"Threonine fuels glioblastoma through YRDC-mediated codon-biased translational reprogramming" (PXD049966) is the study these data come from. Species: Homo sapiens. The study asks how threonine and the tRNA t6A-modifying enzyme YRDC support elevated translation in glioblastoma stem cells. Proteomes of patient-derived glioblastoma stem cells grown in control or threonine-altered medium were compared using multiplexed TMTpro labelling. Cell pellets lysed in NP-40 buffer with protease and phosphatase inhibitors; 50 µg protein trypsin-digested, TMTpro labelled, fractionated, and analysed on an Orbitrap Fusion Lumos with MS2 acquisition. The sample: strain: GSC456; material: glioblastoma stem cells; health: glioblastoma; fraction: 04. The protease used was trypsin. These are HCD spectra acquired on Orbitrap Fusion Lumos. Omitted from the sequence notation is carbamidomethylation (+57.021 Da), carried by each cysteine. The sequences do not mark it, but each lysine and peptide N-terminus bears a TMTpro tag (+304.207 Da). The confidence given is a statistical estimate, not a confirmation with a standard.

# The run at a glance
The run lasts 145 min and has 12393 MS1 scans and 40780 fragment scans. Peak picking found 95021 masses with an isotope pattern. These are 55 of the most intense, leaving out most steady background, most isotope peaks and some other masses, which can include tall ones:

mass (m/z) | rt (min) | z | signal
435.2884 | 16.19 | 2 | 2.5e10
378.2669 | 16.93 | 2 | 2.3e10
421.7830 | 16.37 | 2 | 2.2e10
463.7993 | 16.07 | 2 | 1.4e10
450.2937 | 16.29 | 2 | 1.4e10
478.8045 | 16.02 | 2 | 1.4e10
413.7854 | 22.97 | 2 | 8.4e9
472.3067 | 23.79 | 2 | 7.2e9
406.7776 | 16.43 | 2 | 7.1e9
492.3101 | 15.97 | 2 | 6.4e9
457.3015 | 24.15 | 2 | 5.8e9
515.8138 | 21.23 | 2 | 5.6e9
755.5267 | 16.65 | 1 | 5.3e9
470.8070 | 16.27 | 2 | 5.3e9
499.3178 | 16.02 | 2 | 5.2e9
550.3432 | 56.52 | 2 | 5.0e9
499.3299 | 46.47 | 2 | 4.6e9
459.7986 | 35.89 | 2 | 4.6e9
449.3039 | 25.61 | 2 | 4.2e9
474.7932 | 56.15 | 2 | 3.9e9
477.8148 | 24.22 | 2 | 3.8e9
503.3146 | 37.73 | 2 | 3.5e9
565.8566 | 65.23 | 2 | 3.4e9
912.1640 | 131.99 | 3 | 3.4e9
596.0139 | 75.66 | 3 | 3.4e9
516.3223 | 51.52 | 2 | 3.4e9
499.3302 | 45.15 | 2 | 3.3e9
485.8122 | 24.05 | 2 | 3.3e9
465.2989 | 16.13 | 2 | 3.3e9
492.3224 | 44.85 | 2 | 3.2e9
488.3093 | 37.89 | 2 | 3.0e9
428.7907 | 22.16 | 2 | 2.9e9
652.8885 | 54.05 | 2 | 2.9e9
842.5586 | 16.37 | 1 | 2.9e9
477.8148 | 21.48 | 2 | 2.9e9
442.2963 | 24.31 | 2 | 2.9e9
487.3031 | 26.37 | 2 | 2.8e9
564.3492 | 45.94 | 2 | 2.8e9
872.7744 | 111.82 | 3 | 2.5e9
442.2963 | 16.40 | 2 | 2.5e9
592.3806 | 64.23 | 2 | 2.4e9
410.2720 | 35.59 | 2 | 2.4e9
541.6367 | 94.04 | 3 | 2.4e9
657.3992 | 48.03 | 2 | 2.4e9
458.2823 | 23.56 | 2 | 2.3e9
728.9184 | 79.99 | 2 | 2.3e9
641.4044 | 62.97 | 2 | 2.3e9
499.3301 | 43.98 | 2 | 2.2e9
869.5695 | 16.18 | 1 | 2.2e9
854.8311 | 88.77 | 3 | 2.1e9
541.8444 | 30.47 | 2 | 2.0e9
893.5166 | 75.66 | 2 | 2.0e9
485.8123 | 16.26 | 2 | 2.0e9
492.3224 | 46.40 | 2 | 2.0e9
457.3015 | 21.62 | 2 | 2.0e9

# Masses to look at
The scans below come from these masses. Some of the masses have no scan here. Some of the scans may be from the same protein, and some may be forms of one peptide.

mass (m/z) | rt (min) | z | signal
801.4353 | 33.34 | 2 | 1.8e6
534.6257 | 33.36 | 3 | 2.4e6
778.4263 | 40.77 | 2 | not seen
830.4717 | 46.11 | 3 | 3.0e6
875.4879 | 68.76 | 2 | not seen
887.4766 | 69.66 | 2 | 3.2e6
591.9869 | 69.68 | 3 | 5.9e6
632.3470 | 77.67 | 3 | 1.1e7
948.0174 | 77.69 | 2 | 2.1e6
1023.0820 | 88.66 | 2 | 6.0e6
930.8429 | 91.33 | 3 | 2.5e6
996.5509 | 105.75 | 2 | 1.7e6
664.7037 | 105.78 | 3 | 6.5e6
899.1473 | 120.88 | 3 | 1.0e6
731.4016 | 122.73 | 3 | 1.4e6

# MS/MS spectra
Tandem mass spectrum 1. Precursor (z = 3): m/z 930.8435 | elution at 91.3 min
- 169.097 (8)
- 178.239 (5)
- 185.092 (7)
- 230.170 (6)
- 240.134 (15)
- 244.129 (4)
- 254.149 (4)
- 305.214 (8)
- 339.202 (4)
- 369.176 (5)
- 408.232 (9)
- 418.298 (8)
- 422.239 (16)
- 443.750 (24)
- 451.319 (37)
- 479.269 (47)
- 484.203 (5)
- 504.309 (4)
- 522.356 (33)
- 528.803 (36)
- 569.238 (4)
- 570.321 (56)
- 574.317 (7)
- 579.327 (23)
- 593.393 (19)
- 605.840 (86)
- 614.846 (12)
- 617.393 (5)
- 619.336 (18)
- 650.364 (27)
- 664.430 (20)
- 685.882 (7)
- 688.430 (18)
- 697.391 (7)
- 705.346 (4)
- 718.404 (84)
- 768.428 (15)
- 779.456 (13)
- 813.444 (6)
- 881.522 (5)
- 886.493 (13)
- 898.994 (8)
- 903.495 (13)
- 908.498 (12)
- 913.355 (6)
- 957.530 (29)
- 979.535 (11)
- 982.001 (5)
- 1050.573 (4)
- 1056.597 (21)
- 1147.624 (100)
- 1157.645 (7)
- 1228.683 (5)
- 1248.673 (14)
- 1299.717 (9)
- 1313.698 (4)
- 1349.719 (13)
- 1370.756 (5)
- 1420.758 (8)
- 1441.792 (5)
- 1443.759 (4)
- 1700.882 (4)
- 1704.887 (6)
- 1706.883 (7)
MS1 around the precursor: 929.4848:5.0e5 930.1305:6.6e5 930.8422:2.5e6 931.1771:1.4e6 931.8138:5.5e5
Assignments: 451.319 [y1], 522.356 [y2], 593.393 [y3], 664.430 [y4], 779.456 [y5], 908.498 [y6], 979.535 [y7], 1050.573 [y8], 1147.624 [y9], 574.317 [y9++], 1248.673 [y10], 1349.719 [y11], 1420.758 [y12], 504.309 [b2], 619.336 [b3], 718.404 [b4], 886.493 [b6], 957.530 [b7], 1056.597 [b8], 1157.645 [b9], 1228.683 [b10], 1299.717 [b11], 1370.756 [b12], 1441.792 [b13], 169.097 [internal PA], 240.134 [internal PAA], 244.129 [internal TAA], 339.202 [internal VPAA], 369.176 [internal PAAE], 484.203 [internal PAAED], 305.214 [tag ion]
Proposed peptides:
1. QADVPAAVTAAAATTPAAEDAAAK, probability 99%

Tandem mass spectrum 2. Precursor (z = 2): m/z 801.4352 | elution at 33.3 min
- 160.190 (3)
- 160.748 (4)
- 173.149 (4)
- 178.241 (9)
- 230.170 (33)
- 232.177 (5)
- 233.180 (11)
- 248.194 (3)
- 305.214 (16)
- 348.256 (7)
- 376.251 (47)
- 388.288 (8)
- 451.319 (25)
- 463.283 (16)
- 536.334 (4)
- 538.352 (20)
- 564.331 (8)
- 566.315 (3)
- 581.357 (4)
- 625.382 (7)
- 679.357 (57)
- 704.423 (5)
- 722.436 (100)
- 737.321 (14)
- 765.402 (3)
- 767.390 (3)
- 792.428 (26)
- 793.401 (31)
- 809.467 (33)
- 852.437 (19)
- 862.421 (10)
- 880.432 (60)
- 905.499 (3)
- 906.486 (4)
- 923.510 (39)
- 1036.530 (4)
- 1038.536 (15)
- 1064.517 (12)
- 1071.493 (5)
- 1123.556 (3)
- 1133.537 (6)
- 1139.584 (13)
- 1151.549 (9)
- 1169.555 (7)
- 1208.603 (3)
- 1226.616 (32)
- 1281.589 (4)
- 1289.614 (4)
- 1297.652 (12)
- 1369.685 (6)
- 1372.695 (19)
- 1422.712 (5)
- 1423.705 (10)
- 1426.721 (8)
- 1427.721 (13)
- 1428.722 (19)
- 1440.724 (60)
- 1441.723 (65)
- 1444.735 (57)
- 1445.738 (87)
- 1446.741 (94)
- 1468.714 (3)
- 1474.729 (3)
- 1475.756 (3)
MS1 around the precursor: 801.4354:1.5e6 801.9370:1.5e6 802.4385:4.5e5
Assignments: 451.319 [y1], 538.352 [y2], 625.382 [y3], 722.436 [y4], 809.467 [y5], 923.510 [y6], 1038.536 [y7], 1139.584 [y8], 1226.616 [y9], 376.251 [b1], 463.283 [b2], 564.331 [b3], 679.357 [b4], 793.401 [b5], 880.432 [b6], 1064.517 [b8], 1151.549 [b9], 704.423 [y4-H2O], 905.499 [y6-H2O], 906.486 [y6-NH3], 1208.603 [y9-H2O], 862.421 [b6-H2O], 1133.537 [b9-H2O], 348.256 [a1], 536.334 [a3], 765.402 [a5], 852.437 [a6], 1123.556 [a9], 792.428 [parent-H2O++], 305.214 [tag ion]
Proposed peptides:
1. ASTDNSPSSK, probability 99%

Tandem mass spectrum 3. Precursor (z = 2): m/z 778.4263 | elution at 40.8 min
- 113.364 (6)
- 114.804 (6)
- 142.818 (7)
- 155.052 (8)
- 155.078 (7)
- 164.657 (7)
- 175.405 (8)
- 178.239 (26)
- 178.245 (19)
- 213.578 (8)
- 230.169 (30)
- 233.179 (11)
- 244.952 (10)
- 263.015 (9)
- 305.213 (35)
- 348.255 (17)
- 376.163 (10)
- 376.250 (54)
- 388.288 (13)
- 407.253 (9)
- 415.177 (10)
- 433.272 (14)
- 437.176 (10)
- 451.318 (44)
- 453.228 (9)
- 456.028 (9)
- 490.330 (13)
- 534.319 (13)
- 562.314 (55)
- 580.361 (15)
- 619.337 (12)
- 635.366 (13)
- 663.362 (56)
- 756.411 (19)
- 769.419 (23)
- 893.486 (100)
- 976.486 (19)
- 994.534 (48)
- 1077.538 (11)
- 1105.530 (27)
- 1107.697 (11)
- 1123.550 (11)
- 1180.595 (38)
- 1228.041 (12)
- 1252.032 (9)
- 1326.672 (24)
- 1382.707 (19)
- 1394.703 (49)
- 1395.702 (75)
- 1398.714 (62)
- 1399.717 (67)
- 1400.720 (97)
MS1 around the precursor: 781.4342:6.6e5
Assignments: 451.318 [y1], 580.361 [y2], 893.486 [y5], 994.534 [y6], 1180.595 [y8], 376.250 [b1], 433.272 [b2], 562.314 [b3], 663.362 [b4], 976.486 [b7], 1105.530 [b8], 348.255 [a1], 534.319 [a3], 635.366 [a4], 1077.538 [a8], 769.419 [parent-H2O++], 305.213 [tag ion]
Proposed peptides:
1. AGETPSEEK, probability 99%

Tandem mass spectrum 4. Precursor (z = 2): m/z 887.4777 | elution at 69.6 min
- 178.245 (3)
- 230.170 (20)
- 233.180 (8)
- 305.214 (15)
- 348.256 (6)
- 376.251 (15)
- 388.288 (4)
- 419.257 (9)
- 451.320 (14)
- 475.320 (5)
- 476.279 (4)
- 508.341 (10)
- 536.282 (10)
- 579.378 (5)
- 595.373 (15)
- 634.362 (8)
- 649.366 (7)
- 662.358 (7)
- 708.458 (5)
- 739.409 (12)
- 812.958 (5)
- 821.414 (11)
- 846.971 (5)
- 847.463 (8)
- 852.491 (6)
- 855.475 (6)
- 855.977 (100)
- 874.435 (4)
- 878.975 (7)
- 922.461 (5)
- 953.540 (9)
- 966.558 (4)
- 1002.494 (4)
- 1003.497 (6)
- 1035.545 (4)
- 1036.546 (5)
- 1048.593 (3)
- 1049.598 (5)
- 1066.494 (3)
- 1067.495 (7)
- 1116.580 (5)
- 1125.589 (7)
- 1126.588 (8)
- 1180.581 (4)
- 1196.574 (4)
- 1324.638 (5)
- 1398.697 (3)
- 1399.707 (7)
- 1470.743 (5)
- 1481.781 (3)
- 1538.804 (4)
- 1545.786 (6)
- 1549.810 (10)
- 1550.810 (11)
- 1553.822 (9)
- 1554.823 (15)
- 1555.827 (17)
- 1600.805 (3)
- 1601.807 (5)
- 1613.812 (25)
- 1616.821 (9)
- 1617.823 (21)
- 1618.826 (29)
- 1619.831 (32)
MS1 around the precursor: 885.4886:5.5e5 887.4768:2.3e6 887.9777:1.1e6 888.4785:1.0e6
Assignments: 451.320 [y1], 579.378 [y2], 739.409 [y3], 852.491 [y4], 953.540 [y5], 1125.589 [y7], 1398.697 [y9], 376.251 [b1], 536.282 [b2], 649.366 [b3], 821.414 [b5], 922.461 [b6], 1035.545 [b7], 348.256 [a1], 305.214 [tag ion], 1036.546 [b7 iso1], 1126.588 [y7 iso1]
Proposed peptides:
1. ACIGDTLCQK, probability 99%

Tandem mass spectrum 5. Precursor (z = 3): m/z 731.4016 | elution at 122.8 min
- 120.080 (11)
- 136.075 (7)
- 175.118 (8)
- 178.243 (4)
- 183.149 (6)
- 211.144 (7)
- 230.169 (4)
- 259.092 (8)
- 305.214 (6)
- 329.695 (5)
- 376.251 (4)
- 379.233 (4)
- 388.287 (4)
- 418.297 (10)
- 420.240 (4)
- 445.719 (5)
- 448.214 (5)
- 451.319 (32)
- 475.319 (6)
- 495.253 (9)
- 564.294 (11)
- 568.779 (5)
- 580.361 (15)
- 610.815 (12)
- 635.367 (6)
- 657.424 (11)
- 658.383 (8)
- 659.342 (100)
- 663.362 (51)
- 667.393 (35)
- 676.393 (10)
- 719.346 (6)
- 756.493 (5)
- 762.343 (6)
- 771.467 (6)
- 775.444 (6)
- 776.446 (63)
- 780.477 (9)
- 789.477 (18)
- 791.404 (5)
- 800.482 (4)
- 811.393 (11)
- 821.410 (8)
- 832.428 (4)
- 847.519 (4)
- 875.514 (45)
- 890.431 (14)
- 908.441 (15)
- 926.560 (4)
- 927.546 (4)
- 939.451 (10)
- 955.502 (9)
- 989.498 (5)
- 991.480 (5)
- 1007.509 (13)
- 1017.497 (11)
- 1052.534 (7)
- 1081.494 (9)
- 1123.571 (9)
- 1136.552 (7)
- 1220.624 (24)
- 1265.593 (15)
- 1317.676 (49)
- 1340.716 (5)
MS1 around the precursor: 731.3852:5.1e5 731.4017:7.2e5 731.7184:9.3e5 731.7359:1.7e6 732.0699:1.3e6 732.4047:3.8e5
Assignments: 175.118 [y1], 448.214 [y4], 811.393 [y7], 939.451 [y8], 1052.534 [y9], 1123.571 [y10], 1220.624 [y11], 610.815 [y11++], 1317.676 [y12], 659.342 [y12++], 420.240 [b1], 564.294 [b3], 663.362 [b4], 776.446 [b5], 875.514 [b6], 635.367 [a4], 847.519 [a6], 379.233 [internal PPAL], 136.075 [imm(Y)], 305.214 [tag ion]
Proposed peptides:
1. DGSVLVPPALQSYLGTDR, probability 99%
Further peaks fit a co-eluting peptide: WNTDSVEEFLSEK [z=3] - 451.319 [y1], 580.361 [y2], 667.393 [y3], 780.477 [y4], 821.410 [b4], 908.441 [b5], 927.546 [y5], 1007.509 [b6], 1136.552 [b7], 1265.593 [b8]

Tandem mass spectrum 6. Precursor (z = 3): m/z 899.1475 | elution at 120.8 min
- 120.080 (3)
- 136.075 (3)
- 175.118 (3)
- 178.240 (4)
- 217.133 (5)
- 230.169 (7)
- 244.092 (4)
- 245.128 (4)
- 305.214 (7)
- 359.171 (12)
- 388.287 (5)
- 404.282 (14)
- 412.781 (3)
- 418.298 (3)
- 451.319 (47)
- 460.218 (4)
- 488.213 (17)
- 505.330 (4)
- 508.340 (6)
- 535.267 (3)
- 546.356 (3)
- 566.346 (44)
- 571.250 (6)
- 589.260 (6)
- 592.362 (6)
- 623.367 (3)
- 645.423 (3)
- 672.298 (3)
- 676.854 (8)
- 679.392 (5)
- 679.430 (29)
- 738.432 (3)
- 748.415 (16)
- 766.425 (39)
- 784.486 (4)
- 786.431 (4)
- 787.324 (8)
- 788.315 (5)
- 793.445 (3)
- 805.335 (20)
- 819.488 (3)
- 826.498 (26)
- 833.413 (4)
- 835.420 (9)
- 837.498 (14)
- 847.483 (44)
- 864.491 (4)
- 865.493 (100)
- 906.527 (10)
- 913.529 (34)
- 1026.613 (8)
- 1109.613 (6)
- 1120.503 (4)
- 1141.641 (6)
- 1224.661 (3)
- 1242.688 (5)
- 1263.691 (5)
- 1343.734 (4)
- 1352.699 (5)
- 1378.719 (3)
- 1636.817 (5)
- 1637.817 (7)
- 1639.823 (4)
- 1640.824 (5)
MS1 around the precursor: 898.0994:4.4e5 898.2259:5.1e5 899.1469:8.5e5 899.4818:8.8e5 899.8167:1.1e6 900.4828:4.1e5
Assignments: 451.319 [y1], 566.346 [y2], 679.430 [y3], 826.498 [y4], 913.529 [y5], 1026.613 [y6], 1141.641 [y7], 1242.688 [y8], 1343.734 [y9], 404.282 [b1], 505.330 [b2], 592.362 [b3], 679.392 [b4], 766.425 [b5], 865.493 [b6], 1109.613 [b8], 1352.699 [b10], 748.415 [b5-H2O], 847.483 [b6-H2O], 738.432 [a5], 837.498 [a6], 217.133 [internal PF-CO], 244.092 [internal NE], 245.128 [internal PF], 359.171 [internal PFN], 488.213 [internal PFNE], 589.260 [internal PFNET], 120.080 [imm(F)], 305.214 [tag ion]
Proposed peptides:
1. VTSSSVPFNETTDLSFLDK, probability 99%

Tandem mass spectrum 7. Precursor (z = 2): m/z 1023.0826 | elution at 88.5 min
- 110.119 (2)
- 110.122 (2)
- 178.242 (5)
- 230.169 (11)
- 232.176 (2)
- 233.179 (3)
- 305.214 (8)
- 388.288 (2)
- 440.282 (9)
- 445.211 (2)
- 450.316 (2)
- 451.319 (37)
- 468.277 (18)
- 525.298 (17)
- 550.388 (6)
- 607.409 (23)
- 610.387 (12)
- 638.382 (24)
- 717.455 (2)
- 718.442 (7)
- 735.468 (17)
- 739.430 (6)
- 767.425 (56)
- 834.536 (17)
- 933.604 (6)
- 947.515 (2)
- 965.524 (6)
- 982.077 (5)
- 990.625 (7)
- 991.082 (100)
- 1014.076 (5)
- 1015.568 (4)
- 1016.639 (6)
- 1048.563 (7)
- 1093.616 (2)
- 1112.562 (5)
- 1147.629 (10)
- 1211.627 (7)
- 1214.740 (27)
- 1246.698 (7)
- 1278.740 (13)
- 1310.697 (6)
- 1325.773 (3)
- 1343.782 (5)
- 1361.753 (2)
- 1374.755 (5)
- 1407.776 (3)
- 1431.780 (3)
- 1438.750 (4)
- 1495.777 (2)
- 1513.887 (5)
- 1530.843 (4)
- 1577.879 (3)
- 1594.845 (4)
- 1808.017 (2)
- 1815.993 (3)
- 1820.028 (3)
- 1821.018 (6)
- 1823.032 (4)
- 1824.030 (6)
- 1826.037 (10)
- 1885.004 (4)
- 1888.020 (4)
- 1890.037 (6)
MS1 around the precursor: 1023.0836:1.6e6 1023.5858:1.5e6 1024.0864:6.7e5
Assignments: 451.319 [y1], 550.388 [y2], 607.409 [y3], 735.468 [y4], 834.536 [y5], 933.604 [y6], 1278.740 [y9], 1407.776 [y10], 1577.879 [y12], 468.277 [b1], 525.298 [b2], 638.382 [b3], 767.425 [b4], 965.524 [b6], 1112.562 [b7], 1211.627 [b8], 1310.697 [b9], 1438.750 [b10], 1495.777 [b11], 1594.845 [b12], 717.455 [y4-H2O], 718.442 [y4-NH3], 1016.639 [y7-CH4SO], 1214.740 [y9-CH4SO], 1343.782 [y10-CH4SO], 1513.887 [y12-CH4SO], 947.515 [b6-H2O], 1048.563 [b7-CH4SO], 1147.629 [b8-CH4SO], 1246.698 [b9-CH4SO], 1374.755 [b10-CH4SO], 1431.780 [b11-CH4SO], 1530.843 [b12-CH4SO], 440.282 [a1], 610.387 [a3], 739.430 [a4], 991.082 [parent-CH4SO++], 1014.076 [parent-H2O++], 445.211 [internal PTM[+15.9949]V], 305.214 [tag ion]
Proposed peptides:
1. YGIEPTM[+15.9949]VVQGVK, probability 99%

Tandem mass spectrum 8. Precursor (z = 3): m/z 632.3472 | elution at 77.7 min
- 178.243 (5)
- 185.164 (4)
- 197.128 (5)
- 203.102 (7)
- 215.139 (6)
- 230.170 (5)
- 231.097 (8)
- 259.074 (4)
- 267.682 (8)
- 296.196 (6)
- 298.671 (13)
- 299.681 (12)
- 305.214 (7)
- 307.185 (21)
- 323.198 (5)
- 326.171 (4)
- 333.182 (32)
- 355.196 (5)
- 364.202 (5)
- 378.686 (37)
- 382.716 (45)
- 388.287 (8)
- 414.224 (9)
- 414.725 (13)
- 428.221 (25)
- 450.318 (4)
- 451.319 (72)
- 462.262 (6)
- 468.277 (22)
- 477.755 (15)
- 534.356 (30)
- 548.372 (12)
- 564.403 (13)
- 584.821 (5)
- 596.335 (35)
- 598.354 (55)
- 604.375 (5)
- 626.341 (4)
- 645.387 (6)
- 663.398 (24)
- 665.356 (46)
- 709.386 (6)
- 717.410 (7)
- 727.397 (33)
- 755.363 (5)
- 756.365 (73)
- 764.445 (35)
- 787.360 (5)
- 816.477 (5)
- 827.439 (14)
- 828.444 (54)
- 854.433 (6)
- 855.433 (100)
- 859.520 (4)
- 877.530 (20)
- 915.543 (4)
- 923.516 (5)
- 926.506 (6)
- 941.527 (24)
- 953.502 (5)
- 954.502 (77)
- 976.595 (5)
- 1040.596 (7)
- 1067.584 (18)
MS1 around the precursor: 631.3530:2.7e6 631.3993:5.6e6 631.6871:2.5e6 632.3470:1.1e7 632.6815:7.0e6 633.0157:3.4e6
Assignments: 451.319 [y1], 598.354 [y2], 299.681 [y2++], 727.397 [y3], 364.202 [y3++], 828.444 [y4], 414.725 [y4++], 941.527 [y5], 1040.596 [y6], 468.277 [b1], 596.335 [b2], 756.365 [b3], 855.433 [b4], 954.502 [b5], 1067.584 [b6], 534.356 [y2-CH4SO], 267.682 [y2-CH4SO++], 663.398 [y3-CH4SO], 709.386 [y3-H2O], 355.196 [y3-H2O++], 764.445 [y4-CH4SO], 877.530 [y5-CH4SO], 923.516 [y5-H2O], 462.262 [y5-H2O++], 976.595 [y6-CH4SO], 827.439 [a4], 926.506 [a5], 626.341 [parent-H2O+++], 197.128 [internal LT-H2O], 203.102 [internal TE-CO], 215.139 [internal LT], 231.097 [internal TE], 305.214 [tag ion]
Proposed peptides:
1. YQCVVLTEM[+15.9949]K, probability 99%

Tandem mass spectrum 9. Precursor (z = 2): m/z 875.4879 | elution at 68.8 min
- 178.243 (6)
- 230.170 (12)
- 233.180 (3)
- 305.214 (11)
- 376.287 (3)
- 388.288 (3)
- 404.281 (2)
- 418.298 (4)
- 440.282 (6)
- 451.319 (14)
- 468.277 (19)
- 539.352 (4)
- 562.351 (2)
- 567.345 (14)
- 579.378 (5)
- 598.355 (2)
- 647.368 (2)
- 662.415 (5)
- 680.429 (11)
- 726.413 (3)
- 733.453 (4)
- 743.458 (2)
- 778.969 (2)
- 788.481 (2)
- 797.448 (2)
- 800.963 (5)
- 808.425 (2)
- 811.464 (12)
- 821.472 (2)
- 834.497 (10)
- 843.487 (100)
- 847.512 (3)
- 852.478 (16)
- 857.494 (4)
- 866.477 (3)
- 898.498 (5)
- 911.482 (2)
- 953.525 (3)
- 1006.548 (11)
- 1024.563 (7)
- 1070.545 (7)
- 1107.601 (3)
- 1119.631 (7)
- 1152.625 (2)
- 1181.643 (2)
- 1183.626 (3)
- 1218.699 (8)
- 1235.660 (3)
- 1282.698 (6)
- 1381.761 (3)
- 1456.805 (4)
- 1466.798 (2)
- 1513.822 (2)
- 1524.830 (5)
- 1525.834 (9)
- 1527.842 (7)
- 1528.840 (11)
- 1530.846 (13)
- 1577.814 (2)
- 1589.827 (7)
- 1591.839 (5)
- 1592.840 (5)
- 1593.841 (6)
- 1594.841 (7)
Assignments: 451.319 [y1], 579.378 [y2], 726.413 [y3], 797.448 [y4], 898.498 [y5], 1070.545 [y7], 1183.626 [y8], 1282.698 [y9], 468.277 [b1], 567.345 [b2], 680.429 [b3], 852.478 [b5], 953.525 [b6], 1024.563 [b7], 562.351 [y2-NH3], 733.453 [y4-CH4SO], 834.497 [y5-CH4SO], 1119.631 [y8-CH4SO], 1218.699 [y9-CH4SO], 662.415 [b3-H2O], 1006.548 [b7-H2O], 1107.601 [b8-CH4SO], 1235.660 [b9-CH4SO], 440.282 [a1], 539.352 [a2], 843.487 [parent-CH4SO++], 866.477 [parent-H2O++], 305.214 [tag ion]
Proposed peptides:
1. YVLGDTAM[+15.9949]QK, probability 99%

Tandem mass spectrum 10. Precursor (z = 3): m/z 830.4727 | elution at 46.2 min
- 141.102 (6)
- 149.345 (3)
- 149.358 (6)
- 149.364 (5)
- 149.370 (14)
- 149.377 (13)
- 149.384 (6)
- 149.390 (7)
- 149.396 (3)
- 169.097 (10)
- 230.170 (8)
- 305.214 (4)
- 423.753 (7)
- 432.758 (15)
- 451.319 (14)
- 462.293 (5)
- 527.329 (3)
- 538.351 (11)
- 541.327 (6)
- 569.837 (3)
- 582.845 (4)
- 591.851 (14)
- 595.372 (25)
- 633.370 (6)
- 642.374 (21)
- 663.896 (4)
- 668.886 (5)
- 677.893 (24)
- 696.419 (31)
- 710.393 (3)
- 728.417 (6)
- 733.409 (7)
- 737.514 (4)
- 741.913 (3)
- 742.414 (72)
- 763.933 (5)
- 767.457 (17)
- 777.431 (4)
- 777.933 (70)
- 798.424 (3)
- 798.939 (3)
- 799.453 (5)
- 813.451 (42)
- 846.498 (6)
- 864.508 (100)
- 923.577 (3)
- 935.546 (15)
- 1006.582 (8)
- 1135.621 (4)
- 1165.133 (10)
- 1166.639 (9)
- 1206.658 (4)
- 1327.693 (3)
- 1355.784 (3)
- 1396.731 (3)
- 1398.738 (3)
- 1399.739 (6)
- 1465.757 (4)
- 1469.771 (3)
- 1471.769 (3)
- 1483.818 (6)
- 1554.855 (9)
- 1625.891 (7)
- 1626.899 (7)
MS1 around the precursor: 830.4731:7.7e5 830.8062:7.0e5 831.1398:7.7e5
Assignments: 451.319 [y1], 538.351 [y2], 595.372 [y3], 696.419 [y4], 767.457 [y5], 864.508 [y6], 432.758 [y6++], 935.546 [y7], 1006.582 [y8], 1135.621 [y9], 1206.658 [y10], 737.514 [b1], 923.577 [b3], 462.293 [b3++], 541.327 [b5++], 591.851 [b6++], 642.374 [b7++], 677.893 [b8++], 1483.818 [b9], 742.414 [b9++], 1554.855 [b10], 777.933 [b10++], 1625.891 [b11], 813.451 [b11++], 846.498 [y6-H2O], 423.753 [y6-H2O++], 582.845 [b6-H2O++], 633.370 [b7-H2O++], 668.886 [b8-H2O++], 733.409 [b9-H2O++], 141.102 [internal AP-CO], 169.097 [internal AP], 305.214 [tag ion], 1626.899 [b11 iso1]
Proposed peptides:
1. KGEGTTTAEAAPATGSK, probability 99%

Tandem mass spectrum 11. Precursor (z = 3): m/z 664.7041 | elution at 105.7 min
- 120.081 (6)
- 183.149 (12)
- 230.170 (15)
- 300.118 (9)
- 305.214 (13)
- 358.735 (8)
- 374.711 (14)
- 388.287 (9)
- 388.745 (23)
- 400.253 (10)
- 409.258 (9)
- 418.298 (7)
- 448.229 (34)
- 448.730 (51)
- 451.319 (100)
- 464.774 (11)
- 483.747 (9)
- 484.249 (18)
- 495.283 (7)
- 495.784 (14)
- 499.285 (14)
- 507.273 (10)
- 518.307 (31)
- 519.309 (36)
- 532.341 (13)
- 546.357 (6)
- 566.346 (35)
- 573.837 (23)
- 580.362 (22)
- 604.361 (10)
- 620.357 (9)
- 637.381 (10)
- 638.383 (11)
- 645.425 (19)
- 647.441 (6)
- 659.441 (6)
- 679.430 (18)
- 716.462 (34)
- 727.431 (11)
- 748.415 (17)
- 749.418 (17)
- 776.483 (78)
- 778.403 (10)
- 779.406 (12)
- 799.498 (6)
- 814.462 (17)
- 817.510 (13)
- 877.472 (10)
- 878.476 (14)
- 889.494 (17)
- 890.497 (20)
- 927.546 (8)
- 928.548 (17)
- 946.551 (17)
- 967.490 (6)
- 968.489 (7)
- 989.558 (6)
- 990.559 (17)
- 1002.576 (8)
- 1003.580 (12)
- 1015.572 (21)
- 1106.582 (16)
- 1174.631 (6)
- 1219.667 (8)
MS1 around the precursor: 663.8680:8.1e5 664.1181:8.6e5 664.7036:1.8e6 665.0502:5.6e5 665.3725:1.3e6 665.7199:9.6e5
Assignments: 451.319 [y1], 580.362 [y2], 727.431 [y3], 814.462 [y4], 927.546 [y5], 507.273 [b2], 620.357 [b3], 748.415 [b4], 120.081 [imm(F)], 305.214 [tag ion]
Proposed peptides:
1. SDLQM[+15.9949]AVLSFEK, probability 99%

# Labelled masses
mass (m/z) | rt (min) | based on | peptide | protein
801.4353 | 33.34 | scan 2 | ASTDNSPSSK | GAP43
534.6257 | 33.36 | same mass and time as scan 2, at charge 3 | ASTDNSPSSK | GAP43
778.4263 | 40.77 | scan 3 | AGETPSEEK | GAP43
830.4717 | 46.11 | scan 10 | KGEGTTTAEAAPATGSK | GAP43
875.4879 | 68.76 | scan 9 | YVLGDTAM[+15.9949]QK | UBA6
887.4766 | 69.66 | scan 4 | ACIGDTLCQK | UBA6
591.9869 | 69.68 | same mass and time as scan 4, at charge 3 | ACIGDTLCQK | UBA6
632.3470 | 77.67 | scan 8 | YQCVVLTEM[+15.9949]K | UBA6
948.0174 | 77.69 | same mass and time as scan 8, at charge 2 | YQCVVLTEM[+15.9949]K | UBA6
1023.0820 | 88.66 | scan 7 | YGIEPTM[+15.9949]VVQGVK | UBA6
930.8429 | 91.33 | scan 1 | QADVPAAVTAAAATTPAAEDAAAK | GAP43
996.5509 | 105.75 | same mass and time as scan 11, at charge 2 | SDLQM[+15.9949]AVLSFEK | UBA6
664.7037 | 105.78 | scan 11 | SDLQM[+15.9949]AVLSFEK | UBA6
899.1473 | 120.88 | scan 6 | VTSSSVPFNETTDLSFLDK | UBA6
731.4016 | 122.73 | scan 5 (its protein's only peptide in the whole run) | DGSVLVPPALQSYLGTDR | SARS2 (rests on one peptide)

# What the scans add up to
- Scans 1, 2, 3 and 10: 4 peptides of Neuromodulin (GAP43, P17677). These scans cover residues 81-97, 104-112, 146-155 and 167-190 of its 238 residues.
- Scans 4, 6, 7, 8, 9 and 11: 6 peptides of Ubiquitin-like modifier-activating enzyme 6 (UBA6, A0AVT1). These scans cover residues 49-58, 135-163, 448-457, 840-851 and 979-991 of its 1052 residues.